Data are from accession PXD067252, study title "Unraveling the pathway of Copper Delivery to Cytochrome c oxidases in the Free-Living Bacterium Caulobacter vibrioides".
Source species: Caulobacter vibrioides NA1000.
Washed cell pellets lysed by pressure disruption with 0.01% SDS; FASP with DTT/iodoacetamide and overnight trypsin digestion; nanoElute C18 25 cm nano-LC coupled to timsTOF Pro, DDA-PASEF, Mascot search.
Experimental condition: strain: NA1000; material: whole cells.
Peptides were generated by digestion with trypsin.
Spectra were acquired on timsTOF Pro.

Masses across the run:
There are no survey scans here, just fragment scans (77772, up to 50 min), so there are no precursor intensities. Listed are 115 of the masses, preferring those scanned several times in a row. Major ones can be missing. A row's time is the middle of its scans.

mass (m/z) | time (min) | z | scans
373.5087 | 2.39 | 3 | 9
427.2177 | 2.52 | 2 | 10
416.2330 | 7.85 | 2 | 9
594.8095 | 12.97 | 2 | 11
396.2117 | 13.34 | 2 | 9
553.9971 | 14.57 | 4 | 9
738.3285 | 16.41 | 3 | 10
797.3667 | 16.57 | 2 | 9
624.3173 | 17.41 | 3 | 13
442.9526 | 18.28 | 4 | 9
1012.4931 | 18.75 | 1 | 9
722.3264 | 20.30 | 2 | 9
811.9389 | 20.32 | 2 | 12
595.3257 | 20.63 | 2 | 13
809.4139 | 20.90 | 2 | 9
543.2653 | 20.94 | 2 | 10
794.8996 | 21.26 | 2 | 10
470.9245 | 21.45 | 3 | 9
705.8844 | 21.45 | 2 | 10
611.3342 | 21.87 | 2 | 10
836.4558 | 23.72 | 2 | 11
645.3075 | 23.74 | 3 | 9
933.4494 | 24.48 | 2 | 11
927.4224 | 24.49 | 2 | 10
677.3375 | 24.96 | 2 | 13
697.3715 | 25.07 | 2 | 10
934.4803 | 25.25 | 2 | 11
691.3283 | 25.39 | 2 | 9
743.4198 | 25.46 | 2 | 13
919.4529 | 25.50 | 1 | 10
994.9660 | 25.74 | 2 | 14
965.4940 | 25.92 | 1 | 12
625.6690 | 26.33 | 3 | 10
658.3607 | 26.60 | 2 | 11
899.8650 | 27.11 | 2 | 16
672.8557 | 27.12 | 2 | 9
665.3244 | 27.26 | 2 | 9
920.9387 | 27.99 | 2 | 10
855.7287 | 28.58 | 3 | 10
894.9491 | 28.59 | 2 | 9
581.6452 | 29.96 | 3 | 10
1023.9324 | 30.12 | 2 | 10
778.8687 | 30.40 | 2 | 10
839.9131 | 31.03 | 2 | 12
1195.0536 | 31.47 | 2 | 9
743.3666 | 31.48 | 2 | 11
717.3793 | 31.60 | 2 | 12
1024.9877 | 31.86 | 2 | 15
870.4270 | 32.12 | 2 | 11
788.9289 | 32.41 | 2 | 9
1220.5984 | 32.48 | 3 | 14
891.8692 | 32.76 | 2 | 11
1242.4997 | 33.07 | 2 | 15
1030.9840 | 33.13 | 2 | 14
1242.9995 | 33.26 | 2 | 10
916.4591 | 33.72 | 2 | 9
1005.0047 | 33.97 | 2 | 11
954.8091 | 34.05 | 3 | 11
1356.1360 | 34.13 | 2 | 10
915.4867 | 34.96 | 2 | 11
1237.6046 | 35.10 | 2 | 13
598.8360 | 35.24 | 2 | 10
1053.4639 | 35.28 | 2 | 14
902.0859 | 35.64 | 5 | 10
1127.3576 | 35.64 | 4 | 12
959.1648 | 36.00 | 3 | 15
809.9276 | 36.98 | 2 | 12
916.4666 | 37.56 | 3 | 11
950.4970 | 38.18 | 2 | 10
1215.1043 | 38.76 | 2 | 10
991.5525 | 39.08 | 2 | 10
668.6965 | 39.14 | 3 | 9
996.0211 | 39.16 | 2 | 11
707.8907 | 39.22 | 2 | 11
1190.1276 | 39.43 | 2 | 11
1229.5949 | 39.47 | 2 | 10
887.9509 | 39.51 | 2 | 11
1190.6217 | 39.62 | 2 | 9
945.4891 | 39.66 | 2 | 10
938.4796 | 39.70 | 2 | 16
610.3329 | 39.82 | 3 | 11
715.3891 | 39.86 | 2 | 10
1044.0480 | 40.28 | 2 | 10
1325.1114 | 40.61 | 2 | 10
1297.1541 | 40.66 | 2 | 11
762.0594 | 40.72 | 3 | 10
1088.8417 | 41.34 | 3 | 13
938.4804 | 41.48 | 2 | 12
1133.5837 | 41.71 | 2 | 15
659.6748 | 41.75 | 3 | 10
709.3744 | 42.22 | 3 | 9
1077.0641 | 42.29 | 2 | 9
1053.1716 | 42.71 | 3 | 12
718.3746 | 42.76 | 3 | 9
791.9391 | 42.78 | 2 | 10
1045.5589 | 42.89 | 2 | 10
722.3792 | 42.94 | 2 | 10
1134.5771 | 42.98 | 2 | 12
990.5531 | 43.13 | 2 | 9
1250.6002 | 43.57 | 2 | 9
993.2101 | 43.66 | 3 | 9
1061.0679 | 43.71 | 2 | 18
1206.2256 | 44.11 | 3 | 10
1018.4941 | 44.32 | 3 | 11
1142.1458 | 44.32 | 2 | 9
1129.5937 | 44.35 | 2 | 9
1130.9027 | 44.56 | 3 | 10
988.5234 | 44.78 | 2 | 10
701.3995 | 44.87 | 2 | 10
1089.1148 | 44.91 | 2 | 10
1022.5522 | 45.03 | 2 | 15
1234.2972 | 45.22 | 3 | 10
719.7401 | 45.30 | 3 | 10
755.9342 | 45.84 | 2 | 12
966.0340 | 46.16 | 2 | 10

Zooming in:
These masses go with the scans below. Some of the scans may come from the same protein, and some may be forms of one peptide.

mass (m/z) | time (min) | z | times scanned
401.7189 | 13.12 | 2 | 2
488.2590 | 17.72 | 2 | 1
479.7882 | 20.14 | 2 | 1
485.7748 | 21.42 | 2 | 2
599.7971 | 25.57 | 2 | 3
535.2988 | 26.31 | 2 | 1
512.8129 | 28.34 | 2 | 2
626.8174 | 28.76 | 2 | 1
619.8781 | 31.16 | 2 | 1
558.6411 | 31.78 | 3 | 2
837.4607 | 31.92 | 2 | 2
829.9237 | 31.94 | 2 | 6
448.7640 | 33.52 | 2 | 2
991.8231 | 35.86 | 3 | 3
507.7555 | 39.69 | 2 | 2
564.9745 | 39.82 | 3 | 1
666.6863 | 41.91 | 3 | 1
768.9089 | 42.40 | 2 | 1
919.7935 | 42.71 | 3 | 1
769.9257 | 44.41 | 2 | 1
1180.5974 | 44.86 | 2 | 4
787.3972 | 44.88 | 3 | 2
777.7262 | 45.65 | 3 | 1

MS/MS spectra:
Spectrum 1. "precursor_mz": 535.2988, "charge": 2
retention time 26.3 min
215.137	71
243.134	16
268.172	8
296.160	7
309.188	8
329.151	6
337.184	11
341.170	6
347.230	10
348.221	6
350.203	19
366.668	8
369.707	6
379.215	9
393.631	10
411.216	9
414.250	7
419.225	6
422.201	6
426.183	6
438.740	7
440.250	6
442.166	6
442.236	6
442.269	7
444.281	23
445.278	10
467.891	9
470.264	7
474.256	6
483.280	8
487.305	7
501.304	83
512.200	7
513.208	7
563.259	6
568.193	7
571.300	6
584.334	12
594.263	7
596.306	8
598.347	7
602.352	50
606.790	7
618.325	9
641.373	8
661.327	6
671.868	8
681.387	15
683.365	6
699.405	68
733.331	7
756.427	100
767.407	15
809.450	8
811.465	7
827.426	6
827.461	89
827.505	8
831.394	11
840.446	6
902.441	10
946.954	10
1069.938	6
ID: ELAGPTGPSLK
Match probability: 0.99
Ion assignments:
m/z 215.137: a2
m/z 243.134: b2
m/z 296.160: b3-H2O
m/z 347.230: y3
m/z 350.203: y7++
m/z 369.707: y8-H2O++
m/z 444.281: y4
m/z 501.304: y5
m/z 584.334: y6-H2O
m/z 602.352: y6
m/z 681.387: y7-H2O
m/z 699.405: y7
m/z 756.427: y8
m/z 809.450: y9-H2O
m/z 827.461: y9

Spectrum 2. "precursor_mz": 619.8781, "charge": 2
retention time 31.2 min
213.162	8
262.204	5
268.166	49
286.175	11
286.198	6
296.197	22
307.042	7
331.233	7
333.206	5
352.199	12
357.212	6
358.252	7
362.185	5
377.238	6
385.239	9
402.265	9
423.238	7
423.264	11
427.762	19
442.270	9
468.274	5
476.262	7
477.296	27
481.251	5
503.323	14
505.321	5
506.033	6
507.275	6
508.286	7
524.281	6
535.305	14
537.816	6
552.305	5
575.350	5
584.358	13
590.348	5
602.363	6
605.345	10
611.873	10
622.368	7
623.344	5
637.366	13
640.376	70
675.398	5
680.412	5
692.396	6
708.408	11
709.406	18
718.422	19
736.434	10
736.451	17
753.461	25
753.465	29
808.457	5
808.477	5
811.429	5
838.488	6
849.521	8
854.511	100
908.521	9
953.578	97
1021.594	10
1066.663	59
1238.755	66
ID: ATLVTIHTALAK
Match probability: 0.99
Ion assignments:
m/z 213.162: int(LV)
m/z 268.166: b3-H2O
m/z 286.175: b3
m/z 331.233: y3
m/z 352.199: int(TIH)
m/z 357.212: int(TALA)
m/z 377.238: y7++
m/z 385.239: b4
m/z 402.265: y4
m/z 427.762: y8++
m/z 468.274: b5-H2O
m/z 477.296: y9++
m/z 503.323: y5
m/z 537.816: b11-H2O++
m/z 575.350: y11-H2O++
m/z 584.358: y11++
m/z 622.368: y6-H2O
m/z 623.344: y6-NH3
m/z 640.376: y6
m/z 718.422: b7-H2O
m/z 736.434: b7
m/z 753.461: y7
m/z 854.511: y8
m/z 908.521: b9
m/z 953.578: y9
m/z 1021.594: b10
m/z 1066.663: y10

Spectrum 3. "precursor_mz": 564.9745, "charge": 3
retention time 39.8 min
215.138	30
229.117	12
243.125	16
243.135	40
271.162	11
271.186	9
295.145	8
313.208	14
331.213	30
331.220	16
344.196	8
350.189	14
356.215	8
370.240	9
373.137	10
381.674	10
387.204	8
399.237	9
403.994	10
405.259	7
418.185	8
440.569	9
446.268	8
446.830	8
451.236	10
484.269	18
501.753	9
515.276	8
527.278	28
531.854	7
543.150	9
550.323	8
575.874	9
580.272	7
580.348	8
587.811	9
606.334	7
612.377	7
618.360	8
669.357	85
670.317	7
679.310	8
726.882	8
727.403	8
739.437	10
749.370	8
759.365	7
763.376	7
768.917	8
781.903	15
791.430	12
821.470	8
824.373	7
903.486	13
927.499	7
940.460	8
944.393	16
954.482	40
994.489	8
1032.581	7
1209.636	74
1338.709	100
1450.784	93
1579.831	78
ID: LEIQGVVLTMYDRR
Match probability: 0.99
Ion assignments:
m/z 215.138: a2
m/z 243.135: b2
m/z 313.208: y2-H2O
m/z 331.220: y2
m/z 356.215: b3
m/z 484.269: b4
m/z 527.278: y8++
m/z 669.357: y11++
m/z 739.437: b7
m/z 781.903: y13-NH3++
m/z 824.373: y6-NH3
m/z 954.482: y7
m/z 1209.636: y10
m/z 1450.784: y12
m/z 1579.831: y13

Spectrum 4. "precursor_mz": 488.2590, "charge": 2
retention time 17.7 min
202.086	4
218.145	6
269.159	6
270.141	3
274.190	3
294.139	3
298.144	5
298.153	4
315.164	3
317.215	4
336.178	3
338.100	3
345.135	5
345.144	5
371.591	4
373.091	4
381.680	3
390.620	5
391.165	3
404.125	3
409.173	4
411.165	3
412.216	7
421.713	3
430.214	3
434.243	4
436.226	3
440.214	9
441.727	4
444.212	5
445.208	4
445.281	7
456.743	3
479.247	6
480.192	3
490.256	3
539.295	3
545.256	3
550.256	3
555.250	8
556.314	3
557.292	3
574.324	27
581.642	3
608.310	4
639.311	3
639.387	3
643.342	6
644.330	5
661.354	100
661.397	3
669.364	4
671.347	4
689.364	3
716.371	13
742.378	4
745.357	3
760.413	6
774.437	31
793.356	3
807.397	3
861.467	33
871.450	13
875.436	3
ID: NSLSEQVAK
Match probability: 0.99
Ion assignments:
m/z 202.086: b2
m/z 298.144: b3-NH3
m/z 315.164: b3
m/z 317.215: y3
m/z 345.144: int(SEQ)
m/z 444.212: int(SEQV)
m/z 445.281: y4
m/z 479.247: p-H2O++
m/z 556.314: y5-H2O
m/z 557.292: y5-NH3
m/z 574.324: y5
m/z 643.342: y6-H2O
m/z 644.330: y6-NH3
m/z 661.354: y6
m/z 774.437: y7
m/z 861.467: y8

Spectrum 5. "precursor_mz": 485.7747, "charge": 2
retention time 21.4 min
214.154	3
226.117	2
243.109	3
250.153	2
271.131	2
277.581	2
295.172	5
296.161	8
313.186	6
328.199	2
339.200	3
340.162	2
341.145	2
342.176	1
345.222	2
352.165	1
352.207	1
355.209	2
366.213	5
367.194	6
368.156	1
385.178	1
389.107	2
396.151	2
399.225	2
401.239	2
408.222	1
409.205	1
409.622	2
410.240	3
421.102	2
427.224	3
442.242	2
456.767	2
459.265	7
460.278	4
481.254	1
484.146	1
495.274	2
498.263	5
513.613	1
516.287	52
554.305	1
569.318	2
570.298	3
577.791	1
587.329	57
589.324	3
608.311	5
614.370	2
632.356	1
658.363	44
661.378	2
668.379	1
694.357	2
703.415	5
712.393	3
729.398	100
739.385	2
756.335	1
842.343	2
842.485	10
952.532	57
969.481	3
ID: QLAAAGNIGR
Match probability: 0.99
Ion assignments:
m/z 214.154: a2
m/z 243.109: int(AGN)
m/z 295.172: b3-H2O
m/z 296.161: b3-NH3
m/z 313.186: b3
m/z 328.199: y3-NH3
m/z 342.176: int(GNIG)
m/z 345.222: y3
m/z 366.213: b4-H2O
m/z 367.194: b4-NH3
m/z 442.242: y4-NH3
m/z 459.265: y4
m/z 516.287: y5
m/z 570.298: y6-NH3
m/z 587.329: y6
m/z 608.311: b7-H2O
m/z 658.363: y7
m/z 729.398: y8
m/z 842.485: y9

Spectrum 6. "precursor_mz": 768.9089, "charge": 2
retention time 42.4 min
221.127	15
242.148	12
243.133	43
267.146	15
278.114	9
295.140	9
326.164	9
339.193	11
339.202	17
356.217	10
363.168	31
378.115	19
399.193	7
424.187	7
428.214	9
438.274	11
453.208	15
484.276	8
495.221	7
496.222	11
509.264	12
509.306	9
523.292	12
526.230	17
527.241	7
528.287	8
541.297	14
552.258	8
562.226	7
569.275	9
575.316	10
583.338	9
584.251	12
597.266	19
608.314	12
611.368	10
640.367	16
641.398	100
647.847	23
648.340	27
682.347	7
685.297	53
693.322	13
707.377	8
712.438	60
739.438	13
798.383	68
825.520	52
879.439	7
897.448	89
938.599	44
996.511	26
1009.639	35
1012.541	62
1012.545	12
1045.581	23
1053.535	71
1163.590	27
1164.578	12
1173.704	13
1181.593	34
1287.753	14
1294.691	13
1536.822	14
Against scan 3, the neutral mass is about 156.10 Da lighter. Shared peaks include that scan's b2, b3, b4 and b7. Shifted by that mass: scan 3's y7 to 798.383 (y6 here), y10 to 1053.535 (y9 here), y12 to 1294.691 (y11 here).
ID: LEIQGVVLTMYDR
Match probability: 0.99
Ion assignments:
m/z 242.148: int(IQ)
m/z 243.133: b2
m/z 356.217: b3
m/z 428.214: int(EIQG)
m/z 453.208: y3
m/z 484.276: b4
m/z 523.292: b5-H2O
m/z 541.297: b5
m/z 584.251: y4
m/z 640.367: b6
m/z 647.847: y11++
m/z 685.297: y5
m/z 739.438: b7
m/z 798.383: y6
m/z 879.439: y7-H2O
m/z 897.448: y7
m/z 996.511: y8
m/z 1053.535: y9
m/z 1163.590: y10-H2O
m/z 1164.578: y10-NH3
m/z 1181.593: y10
m/z 1294.691: y11
Probable co-eluting peptide: TFNYALLAPQIVGK (2+, m/z 767.94): b3 363.168, b4 526.230, b5 597.266, y6 641.398, y7 712.438, y8 825.520, y9 938.599, y10 1009.639

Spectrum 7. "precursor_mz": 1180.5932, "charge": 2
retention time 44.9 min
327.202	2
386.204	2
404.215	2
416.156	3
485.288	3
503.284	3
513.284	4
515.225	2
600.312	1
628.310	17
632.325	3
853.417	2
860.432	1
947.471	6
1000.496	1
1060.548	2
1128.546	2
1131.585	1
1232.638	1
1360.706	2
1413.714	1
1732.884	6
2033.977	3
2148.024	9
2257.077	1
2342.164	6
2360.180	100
ID: LVNWDPQFQTAISDLEVEQK
Match probability: 0.99
Ion assignments:
m/z 327.202: b3
m/z 386.204: y3-H2O
m/z 404.215: y3
m/z 416.156: int(NWD)
m/z 485.288: a4
m/z 503.284: y4
m/z 513.284: b4
m/z 515.225: int(VNWD)
m/z 600.312: a5
m/z 628.310: b5
m/z 632.325: y5
m/z 853.417: b7
m/z 860.432: y7
m/z 947.471: y8
m/z 1000.496: b8
m/z 1060.548: y9
m/z 1128.546: b9
m/z 1131.585: y10
m/z 1232.638: y11
m/z 1360.706: y12
m/z 1413.714: b12
m/z 1732.884: y15
m/z 2033.977: y17
m/z 2148.024: y18
m/z 2360.180: p

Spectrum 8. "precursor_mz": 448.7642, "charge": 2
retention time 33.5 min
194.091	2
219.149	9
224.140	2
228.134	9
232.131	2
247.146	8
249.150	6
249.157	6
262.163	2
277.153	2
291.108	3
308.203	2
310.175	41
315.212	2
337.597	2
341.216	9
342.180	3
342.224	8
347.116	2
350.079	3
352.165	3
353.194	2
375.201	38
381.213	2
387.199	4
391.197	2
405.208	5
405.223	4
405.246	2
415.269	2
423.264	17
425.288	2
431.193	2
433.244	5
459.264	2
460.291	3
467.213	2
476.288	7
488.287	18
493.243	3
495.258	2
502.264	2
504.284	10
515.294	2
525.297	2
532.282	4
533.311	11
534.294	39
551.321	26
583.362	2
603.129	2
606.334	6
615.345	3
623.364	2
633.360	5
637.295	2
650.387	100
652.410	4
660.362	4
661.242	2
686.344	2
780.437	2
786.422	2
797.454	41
ID: VFVQLYK
Match probability: 0.99
Ion assignments:
m/z 219.149: a2
m/z 228.134: int(VQ)
m/z 247.146: b2
m/z 277.153: int(LY)
m/z 310.175: y2
m/z 375.201: int(FVQ)
m/z 423.264: y3
m/z 488.287: int(FVQL)
m/z 504.284: int(VQLY)
m/z 533.311: y4-H2O
m/z 534.294: y4-NH3
m/z 551.321: y4
m/z 633.360: y5-NH3
m/z 650.387: y5
m/z 780.437: y6-NH3
m/z 797.454: y6

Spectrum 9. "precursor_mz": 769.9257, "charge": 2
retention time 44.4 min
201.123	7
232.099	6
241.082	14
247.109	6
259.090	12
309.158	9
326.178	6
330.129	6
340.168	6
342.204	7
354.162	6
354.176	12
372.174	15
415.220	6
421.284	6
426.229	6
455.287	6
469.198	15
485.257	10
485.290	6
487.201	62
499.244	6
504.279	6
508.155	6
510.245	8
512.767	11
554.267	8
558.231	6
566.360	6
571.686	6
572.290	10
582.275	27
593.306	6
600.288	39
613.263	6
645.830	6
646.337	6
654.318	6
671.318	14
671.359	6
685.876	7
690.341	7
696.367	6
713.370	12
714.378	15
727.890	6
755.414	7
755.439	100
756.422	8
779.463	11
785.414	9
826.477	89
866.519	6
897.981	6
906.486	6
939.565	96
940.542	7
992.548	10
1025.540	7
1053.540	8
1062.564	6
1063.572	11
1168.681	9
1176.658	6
ID: EEIDIIAPAVEALR
Match probability: 0.90
Ion assignments:
m/z 241.082: b2-H2O
m/z 259.090: b2
m/z 342.204: int(IDI)
m/z 354.162: b3-H2O
m/z 372.174: b3
m/z 455.287: int(IDII)
m/z 469.198: b4-H2O
m/z 487.201: b4
m/z 572.290: a5
m/z 582.275: b5-H2O
m/z 600.288: b5
m/z 713.370: b6
m/z 755.439: y7
m/z 826.477: y8
m/z 939.565: y9

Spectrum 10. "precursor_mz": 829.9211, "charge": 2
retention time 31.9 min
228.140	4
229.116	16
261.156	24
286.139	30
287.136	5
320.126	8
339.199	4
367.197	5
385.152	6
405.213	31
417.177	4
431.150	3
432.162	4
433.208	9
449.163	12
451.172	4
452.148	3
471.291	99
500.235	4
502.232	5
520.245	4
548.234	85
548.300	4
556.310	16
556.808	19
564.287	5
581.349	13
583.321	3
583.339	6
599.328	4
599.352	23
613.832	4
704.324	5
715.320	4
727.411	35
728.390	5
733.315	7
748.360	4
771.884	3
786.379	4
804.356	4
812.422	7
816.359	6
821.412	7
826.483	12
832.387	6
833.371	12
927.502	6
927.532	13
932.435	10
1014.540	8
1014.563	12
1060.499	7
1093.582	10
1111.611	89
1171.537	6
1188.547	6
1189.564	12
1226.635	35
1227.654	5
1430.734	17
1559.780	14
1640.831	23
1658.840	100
ID: VEGFDPSTVQQPINK
Match probability: 0.99
Ion assignments:
m/z 229.116: b2
m/z 261.156: y2
m/z 286.139: b3
m/z 320.126: int(GFD)
m/z 405.213: a4
m/z 417.177: int(GFDP)
m/z 433.208: b4
m/z 471.291: y4
m/z 548.234: b5
m/z 556.310: y10++
m/z 556.808: y10++ iso1
m/z 599.352: y5
m/z 613.832: y11++
m/z 727.411: y6
m/z 771.884: y14-NH3++
m/z 821.412: p-NH3++
m/z 826.483: y7
m/z 833.371: b8
m/z 927.532: y8
m/z 932.435: b9
m/z 1014.563: y9
m/z 1060.499: b10
m/z 1093.582: y10-H2O
m/z 1111.611: y10
m/z 1171.537: b11-NH3
m/z 1188.547: b11
m/z 1226.635: y11
m/z 1430.734: y13
m/z 1559.780: y14
m/z 1658.840: p

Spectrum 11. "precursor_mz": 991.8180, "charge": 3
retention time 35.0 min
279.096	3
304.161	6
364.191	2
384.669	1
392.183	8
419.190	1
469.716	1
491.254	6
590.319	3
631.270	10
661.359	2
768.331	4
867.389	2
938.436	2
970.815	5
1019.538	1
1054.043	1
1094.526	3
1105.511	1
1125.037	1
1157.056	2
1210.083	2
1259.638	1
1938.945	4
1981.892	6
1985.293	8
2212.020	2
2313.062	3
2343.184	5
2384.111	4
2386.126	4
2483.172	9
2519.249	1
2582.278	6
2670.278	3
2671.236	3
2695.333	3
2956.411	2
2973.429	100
ID: DYIVVATTRPETM(ox)LGDTGVAVHPDDER
Match probability: 0.99
Ion assignments:
m/z 279.096: b2
m/z 304.161: y2
m/z 364.191: a3
m/z 384.669: y6++
m/z 392.183: b3
m/z 419.190: y3
m/z 469.716: y8++
m/z 491.254: b4
m/z 590.319: b5
m/z 631.270: y5
m/z 661.359: b6
m/z 768.331: y6
m/z 867.389: y7
m/z 938.436: y8
m/z 1019.538: b9
m/z 1054.043: b20++
m/z 1094.526: y10
m/z 1157.056: y21++
m/z 2212.020: y20
m/z 2313.062: y21
m/z 2343.184: b22
m/z 2384.111: y22
m/z 2483.172: y23
m/z 2582.278: y24
m/z 2670.278: b25
m/z 2695.333: y25
m/z 2973.429: p

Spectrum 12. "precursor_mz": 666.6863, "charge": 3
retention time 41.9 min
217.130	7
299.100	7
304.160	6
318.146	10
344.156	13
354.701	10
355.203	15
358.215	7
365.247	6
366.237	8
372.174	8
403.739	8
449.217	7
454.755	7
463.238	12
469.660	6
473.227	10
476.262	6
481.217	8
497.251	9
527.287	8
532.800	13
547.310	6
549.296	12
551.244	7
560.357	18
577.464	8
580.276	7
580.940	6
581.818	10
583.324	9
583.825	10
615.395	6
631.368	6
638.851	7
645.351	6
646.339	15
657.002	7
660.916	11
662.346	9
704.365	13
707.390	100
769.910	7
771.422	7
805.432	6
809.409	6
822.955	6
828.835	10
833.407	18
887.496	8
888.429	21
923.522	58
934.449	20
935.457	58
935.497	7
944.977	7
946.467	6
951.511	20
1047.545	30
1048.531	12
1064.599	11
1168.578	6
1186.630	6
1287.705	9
ID: LLHPVM(ox)PFITEELWEK
Match probability: 0.90
Ion assignments:
m/z 358.215: int(PFI)
m/z 473.227: int(ITEE)
m/z 476.262: b8++
m/z 532.800: b9++
m/z 560.357: b5
m/z 583.324: b10++
m/z 583.825: b10++ iso1
m/z 638.851: b11-H2O++
m/z 645.351: p-CH4SO+++
m/z 646.339: y10++
m/z 704.365: y5
m/z 707.390: b6
m/z 809.409: y13-NH3++
m/z 833.407: y6
m/z 923.522: a8
m/z 934.449: y7
m/z 951.511: b8
m/z 1047.545: y8
m/z 1064.599: b9

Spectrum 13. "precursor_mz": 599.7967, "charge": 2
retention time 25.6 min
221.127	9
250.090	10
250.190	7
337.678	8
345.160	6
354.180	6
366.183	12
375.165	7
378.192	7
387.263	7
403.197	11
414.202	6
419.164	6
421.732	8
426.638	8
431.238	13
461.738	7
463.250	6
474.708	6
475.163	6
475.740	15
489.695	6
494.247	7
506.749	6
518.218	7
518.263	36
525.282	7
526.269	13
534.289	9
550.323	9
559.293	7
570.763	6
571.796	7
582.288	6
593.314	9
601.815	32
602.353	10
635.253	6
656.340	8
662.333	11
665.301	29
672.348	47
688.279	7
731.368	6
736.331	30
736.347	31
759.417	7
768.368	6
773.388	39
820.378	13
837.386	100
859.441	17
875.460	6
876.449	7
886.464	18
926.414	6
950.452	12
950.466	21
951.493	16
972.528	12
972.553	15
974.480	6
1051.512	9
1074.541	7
ID: FTLTAM(ox)SGQAR
Match probability: 0.99
Ion assignments:
m/z 221.127: a2
m/z 414.202: y4-NH3
m/z 431.238: y4
m/z 463.250: b4
m/z 475.740: y9++
m/z 518.263: y5
m/z 526.269: y10++
m/z 534.289: b5
m/z 665.301: y6
m/z 736.347: y7
m/z 768.368: b7
m/z 773.388: y8-CH4SO
m/z 820.378: y8-NH3
m/z 837.386: y8
m/z 950.466: y9
m/z 1051.512: y10

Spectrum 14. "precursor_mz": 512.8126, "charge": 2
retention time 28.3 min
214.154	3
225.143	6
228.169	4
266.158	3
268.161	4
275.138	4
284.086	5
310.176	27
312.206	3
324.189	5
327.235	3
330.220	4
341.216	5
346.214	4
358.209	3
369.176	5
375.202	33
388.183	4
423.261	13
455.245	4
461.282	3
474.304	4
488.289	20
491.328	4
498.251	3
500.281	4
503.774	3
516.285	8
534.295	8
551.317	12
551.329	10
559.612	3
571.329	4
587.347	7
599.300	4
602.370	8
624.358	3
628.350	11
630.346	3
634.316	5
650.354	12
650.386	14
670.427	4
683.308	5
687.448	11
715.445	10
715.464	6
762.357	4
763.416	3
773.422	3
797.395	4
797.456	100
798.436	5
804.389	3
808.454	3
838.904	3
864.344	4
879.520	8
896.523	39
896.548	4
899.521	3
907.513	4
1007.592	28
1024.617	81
Compared with scan 8, this peptide measures about 128.10 Da heavier. The peaks in common include scan 8's y2, y3, y4, y5 and y6.
ID: KVFVQLYK
Match probability: 0.99
Ion assignments:
m/z 228.169: b2
m/z 310.176: y2
m/z 341.216: int(VQL)
m/z 346.214: int(VFV)
m/z 358.209: b3-NH3
m/z 375.202: int(FVQ)
m/z 423.261: y3
m/z 474.304: b4
m/z 488.289: int(FVQL)
m/z 534.295: y4-NH3
m/z 551.317: y4
m/z 602.370: b5
m/z 650.386: y5
m/z 715.445: b6
m/z 797.456: y6
m/z 896.523: y7
m/z 1024.617: p

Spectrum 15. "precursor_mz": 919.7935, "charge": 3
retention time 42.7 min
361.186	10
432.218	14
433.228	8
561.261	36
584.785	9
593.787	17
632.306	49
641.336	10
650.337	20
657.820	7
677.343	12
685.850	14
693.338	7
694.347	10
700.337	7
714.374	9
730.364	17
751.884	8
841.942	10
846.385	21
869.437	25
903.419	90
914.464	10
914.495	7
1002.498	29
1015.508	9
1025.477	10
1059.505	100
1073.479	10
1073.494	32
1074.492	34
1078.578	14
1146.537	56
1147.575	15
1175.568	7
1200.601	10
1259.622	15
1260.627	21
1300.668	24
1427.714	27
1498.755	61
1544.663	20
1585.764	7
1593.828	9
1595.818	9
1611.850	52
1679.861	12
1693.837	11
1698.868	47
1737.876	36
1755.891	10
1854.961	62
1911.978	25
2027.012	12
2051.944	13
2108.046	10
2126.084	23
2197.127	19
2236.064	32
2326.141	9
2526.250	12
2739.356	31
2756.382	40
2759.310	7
ID: QTRPTDASTDLLAGALSGVGDVAEAEGR
Match probability: 0.99
Ion assignments:
m/z 361.186: y3
m/z 432.218: y4
m/z 561.261: y5
m/z 584.785: b11-H2O++
m/z 593.787: b11++
m/z 632.306: y6
m/z 641.336: b12-H2O++
m/z 650.337: b12++
m/z 677.343: b13-NH3++
m/z 685.850: b13++
m/z 694.347: y15++
m/z 714.374: b14++
m/z 846.385: y8
m/z 869.437: b18-H2O++
m/z 903.419: y9
m/z 1002.498: y10
m/z 1059.505: y11
m/z 1073.479: b10
m/z 1146.537: y12
m/z 1259.622: y13
m/z 1260.627: y13 iso1
m/z 1427.714: b14
m/z 1498.755: b15
m/z 1593.828: b16-H2O
m/z 1611.850: b16
m/z 1698.868: b17
m/z 1737.876: b18-H2O
m/z 1755.891: b18
m/z 1854.961: b19
m/z 1911.978: b20
m/z 2027.012: b21
m/z 2108.046: b22-H2O
m/z 2126.084: b22
m/z 2197.127: b23
m/z 2326.141: b24
m/z 2526.250: b26

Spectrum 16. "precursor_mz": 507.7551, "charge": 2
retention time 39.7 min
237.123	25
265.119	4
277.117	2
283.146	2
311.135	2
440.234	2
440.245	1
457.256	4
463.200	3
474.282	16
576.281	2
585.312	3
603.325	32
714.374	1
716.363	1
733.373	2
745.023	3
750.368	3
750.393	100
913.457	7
ID: TYFEWLR
Match probability: 0.99
Ion assignments:
m/z 237.123: a2
m/z 265.119: b2
m/z 277.117: int(FE)
m/z 457.256: y3-NH3
m/z 463.200: int(FEW)
m/z 474.282: y3
m/z 576.281: int(FEWL)
m/z 585.312: y4-H2O
m/z 603.325: y4
m/z 733.373: y5-NH3
m/z 750.393: y5
m/z 913.457: y6

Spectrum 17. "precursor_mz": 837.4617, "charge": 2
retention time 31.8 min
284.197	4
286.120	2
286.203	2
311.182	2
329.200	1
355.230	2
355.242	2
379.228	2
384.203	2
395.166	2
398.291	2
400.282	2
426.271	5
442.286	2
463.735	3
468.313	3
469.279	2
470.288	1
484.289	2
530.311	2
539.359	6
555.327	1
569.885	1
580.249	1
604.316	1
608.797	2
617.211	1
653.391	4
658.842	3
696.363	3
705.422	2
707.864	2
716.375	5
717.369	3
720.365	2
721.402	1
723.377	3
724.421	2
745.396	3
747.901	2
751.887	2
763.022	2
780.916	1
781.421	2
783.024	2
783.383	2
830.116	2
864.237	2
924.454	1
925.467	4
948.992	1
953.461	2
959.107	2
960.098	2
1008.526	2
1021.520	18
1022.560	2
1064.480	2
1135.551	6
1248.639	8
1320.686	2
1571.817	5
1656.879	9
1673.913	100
ID: LAVAALNPHAGEGGALGR
Match probability: 0.99
Ion assignments:
m/z 284.197: b3
m/z 355.230: b4
m/z 395.166: int(HAGE)
m/z 426.271: b5
m/z 530.311: y6
m/z 539.359: b6
m/z 653.391: b7
m/z 716.375: y8
m/z 745.396: y16++
m/z 780.916: y17++
m/z 781.421: y17++ iso1
m/z 924.454: y10
m/z 1021.520: y11
m/z 1135.551: y12
m/z 1248.639: y13
m/z 1673.913: p

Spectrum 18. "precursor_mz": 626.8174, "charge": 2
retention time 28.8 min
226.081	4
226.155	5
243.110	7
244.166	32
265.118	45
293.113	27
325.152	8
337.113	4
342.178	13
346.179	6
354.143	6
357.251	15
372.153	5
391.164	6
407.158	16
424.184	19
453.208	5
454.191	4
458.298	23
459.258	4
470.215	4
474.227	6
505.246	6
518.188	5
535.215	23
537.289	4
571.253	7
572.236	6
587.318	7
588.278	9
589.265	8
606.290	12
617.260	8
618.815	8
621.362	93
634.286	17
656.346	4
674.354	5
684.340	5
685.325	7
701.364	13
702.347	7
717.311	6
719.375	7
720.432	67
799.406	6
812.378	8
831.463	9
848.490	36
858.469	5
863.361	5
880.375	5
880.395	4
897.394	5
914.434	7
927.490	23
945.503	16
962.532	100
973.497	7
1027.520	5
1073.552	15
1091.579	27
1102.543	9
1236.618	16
ID: TYVERVGDASR
Match probability: 0.60
Alternative assignments: none of these (0.40)
Ion assignments:
m/z 265.118: b2
m/z 346.179: b3-H2O
m/z 505.246: y5

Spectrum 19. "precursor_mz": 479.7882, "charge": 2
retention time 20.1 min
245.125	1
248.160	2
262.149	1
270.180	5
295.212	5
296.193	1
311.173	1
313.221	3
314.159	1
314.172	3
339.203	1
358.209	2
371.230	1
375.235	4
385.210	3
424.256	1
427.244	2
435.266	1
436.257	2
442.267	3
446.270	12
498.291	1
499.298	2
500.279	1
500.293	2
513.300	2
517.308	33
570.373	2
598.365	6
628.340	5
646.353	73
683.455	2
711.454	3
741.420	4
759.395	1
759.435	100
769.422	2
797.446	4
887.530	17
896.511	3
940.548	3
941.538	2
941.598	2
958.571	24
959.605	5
ID: AKLEAALSR
Match probability: 0.99
Ion assignments:
m/z 245.125: y2-NH3
m/z 262.149: y2
m/z 295.212: b3-H2O
m/z 296.193: b3-NH3
m/z 313.221: b3
m/z 314.172: int(LEA)
m/z 358.209: y3-NH3
m/z 371.230: int(KLE)
m/z 375.235: y3
m/z 385.210: int(LEAA)
m/z 424.256: b4-H2O
m/z 435.266: y8-H2O++
m/z 442.267: b4
m/z 446.270: y4
m/z 499.298: y5-H2O
m/z 500.279: y5-NH3
m/z 513.300: b5
m/z 517.308: y5
m/z 628.340: y6-H2O
m/z 646.353: y6
m/z 741.420: y7-H2O
m/z 759.435: y7
m/z 887.530: y8
m/z 958.571: p

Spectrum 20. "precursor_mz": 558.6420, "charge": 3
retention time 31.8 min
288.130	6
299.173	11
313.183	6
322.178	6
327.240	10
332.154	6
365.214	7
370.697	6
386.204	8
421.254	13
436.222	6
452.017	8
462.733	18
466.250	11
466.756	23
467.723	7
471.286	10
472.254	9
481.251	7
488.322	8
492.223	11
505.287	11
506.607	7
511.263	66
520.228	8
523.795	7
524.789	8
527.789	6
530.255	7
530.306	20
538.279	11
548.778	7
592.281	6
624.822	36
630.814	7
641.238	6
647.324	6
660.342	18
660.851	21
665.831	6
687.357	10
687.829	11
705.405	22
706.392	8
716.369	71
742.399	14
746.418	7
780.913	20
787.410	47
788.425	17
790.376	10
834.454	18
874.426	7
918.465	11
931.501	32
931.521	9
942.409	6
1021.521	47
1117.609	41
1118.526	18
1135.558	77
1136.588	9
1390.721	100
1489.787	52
Same neutral mass as scan 17, in a different charge state and at about the same time. Shared peaks include scan 17's y6, y8, y11, y12 and y17++.
ID: LAVAALNPHAGEGGALGR
Match probability: 0.99
Ion assignments:
m/z 299.173: int(ALN)
m/z 462.733: y10++
m/z 492.223: int(PHAGE)
m/z 511.263: y11++
m/z 530.306: y6
m/z 624.822: y13++
m/z 660.342: y14++
m/z 687.357: y15-NH3++
m/z 716.369: y8
m/z 780.913: y17++
m/z 787.410: y9
m/z 1021.521: y11
m/z 1118.526: y12-NH3
m/z 1135.558: y12
m/z 1390.721: y15
m/z 1489.787: y16

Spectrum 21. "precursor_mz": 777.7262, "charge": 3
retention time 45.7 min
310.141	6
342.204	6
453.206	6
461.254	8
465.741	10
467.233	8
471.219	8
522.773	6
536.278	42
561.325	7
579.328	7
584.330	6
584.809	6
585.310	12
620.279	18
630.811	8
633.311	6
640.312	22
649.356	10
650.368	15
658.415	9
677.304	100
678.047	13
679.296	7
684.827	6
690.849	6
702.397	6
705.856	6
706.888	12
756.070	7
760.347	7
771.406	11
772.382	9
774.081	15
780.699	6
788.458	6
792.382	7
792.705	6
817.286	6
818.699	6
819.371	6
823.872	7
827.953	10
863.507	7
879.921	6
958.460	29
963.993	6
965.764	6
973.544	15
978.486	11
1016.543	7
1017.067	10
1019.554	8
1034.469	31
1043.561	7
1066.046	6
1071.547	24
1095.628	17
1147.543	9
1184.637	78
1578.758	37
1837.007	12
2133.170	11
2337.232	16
ID: SKGNVM(ox)DPLILIDELGC(cam)DAVR
Match probability: 0.90
Ion assignments:
m/z 342.204: int(LID)
m/z 471.219: b9-NH3++
m/z 536.278: b10++
m/z 620.279: y5
m/z 630.811: y11++
m/z 633.311: b6
m/z 649.356: b12++
m/z 677.304: y6
m/z 706.888: b13++
m/z 771.406: b14++
m/z 772.382: y7-H2O
m/z 827.953: b15++
m/z 958.460: b9
m/z 963.993: y17-H2O++
m/z 1034.469: y9
m/z 1043.561: a10
m/z 1071.547: b10
m/z 1147.543: y10
m/z 1184.637: b11

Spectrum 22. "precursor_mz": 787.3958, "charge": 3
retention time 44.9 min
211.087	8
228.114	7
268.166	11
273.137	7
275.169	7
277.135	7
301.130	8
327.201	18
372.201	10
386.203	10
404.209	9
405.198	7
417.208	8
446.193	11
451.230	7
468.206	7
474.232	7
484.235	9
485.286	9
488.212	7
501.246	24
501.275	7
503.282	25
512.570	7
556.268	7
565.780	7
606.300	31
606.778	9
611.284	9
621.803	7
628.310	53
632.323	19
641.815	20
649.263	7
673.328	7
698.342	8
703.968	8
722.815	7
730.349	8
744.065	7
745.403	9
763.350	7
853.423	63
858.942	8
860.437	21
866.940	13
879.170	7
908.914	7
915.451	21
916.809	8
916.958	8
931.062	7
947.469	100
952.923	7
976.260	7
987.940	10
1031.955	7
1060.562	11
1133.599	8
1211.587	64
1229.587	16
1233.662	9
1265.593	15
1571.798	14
Same neutral mass as scan 7, at another charge and at about the same time. Shared peaks include that scan's b5, b7, y3, y4, y5, y7, y8 and y9.
ID: LVNWDPQFQTAISDLEVEQK
Match probability: 0.99
Ion assignments:
m/z 275.169: y2
m/z 301.130: int(NW)
m/z 327.201: b3
m/z 386.203: y3-H2O
m/z 404.209: y3
m/z 474.232: y8++
m/z 488.212: int(DPQF)
m/z 501.246: int(PQFQ)
m/z 503.282: y4
m/z 611.284: b5-NH3
m/z 628.310: b5
m/z 632.323: y5
m/z 673.328: int(PQFQTA)
m/z 745.403: y6
m/z 853.423: b7
m/z 860.437: y7
m/z 866.940: y15++
m/z 915.451: y16-H2O++
m/z 947.469: y8
m/z 1060.562: y9
m/z 1211.587: b10-H2O
m/z 1229.587: b10

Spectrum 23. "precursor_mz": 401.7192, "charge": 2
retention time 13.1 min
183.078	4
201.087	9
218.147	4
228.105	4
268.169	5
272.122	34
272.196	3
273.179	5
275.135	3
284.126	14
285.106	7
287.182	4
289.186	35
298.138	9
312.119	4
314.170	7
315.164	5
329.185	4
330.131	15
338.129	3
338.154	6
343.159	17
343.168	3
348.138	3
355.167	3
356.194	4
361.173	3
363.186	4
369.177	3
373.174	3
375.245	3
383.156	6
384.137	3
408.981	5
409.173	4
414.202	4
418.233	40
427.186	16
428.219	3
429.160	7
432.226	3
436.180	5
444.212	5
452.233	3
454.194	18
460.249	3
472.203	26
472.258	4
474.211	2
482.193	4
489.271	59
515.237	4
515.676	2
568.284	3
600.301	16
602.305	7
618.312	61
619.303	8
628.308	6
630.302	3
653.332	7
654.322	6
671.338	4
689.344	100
ID: LAEAEAAK
Match probability: 0.99
Ion assignments:
m/z 183.078: int(AE-H2O)
m/z 201.087: int(AE)
m/z 218.147: y2
m/z 272.122: int(AEA)
m/z 289.186: y3
m/z 312.119: int(EAE-H2O)
m/z 314.170: b3
m/z 330.131: int(EAE)
m/z 343.159: int(AEAA)
m/z 418.233: y4
m/z 489.271: y5
m/z 600.301: y6-H2O
m/z 618.312: y6
m/z 671.338: y7-H2O
m/z 689.344: y7

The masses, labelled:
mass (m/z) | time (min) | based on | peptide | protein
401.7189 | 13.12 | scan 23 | LAEAEAAK | valS
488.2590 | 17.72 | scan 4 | NSLSEQVAK | parA
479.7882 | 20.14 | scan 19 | AKLEAALSR | valS
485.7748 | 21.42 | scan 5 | QLAAAGNIGR | valS
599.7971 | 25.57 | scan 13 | FTLTAM(ox)SGQAR | valS
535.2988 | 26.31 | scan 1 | ELAGPTGPSLK | Acyl-CoA dehydrogenase (A0A0H3C9E8)
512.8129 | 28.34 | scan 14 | KVFVQLYK | valS
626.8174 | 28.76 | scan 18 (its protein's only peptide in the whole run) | TYVERVGDASR (uncertain) | histidine kinase (A0A258D158), if the peptide is right (rests on one peptide)
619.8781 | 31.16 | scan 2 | ATLVTIHTALAK | pdxA
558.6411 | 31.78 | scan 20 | LAVAALNPHAGEGGALGR | pdxA
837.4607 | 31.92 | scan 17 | LAVAALNPHAGEGGALGR | pdxA
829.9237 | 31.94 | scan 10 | VEGFDPSTVQQPINK | valS
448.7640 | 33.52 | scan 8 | VFVQLYK | valS
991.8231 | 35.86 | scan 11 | DYIVVATTRPETM(ox)LGDTGVAVHPDDER | valS
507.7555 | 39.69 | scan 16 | TYFEWLR | valS
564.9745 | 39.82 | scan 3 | LEIQGVVLTMYDRR | parA
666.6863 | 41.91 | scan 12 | LLHPVM(ox)PFITEELWEK | valS
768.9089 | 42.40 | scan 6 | LEIQGVVLTMYDR | parA
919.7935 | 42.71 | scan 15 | QTRPTDASTDLLAGALSGVGDVAEAEGR | Tetratricopeptide repeat protein (A0A0H3C4J4)
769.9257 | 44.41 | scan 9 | EEIDIIAPAVEALR | pdxA
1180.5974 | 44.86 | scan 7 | LVNWDPQFQTAISDLEVEQK | valS
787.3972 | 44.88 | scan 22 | LVNWDPQFQTAISDLEVEQK | valS
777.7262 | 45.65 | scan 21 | SKGNVM(ox)DPLILIDELGC(cam)DAVR | valS

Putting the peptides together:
- Scans 2, 9, 17 and 20: 3 peptides of 4-hydroxythreonine-4-phosphate dehydrogenase (pdxA, Q9A7N4). These scans cover residues 163-174 and 206-237 of its 333 residues.
- Scans 3, 4 and 6: 3 peptides of Chromosome partitioning protein ParA (parA, B8GW31). These scans cover residues 182-204 of its 267 residues.
- Scans 5, 7, 8, 10, 11, 12, 13, 14, 16, 19, 21, 22 and 23: 12 peptides of Valine--tRNA ligase (valS, Q9A8N3). These scans cover residues 94-103, 156-163, 173-192, 230-256, 410-416, 552-583, 617-631, 705-720 and 885-901 of its 906 residues.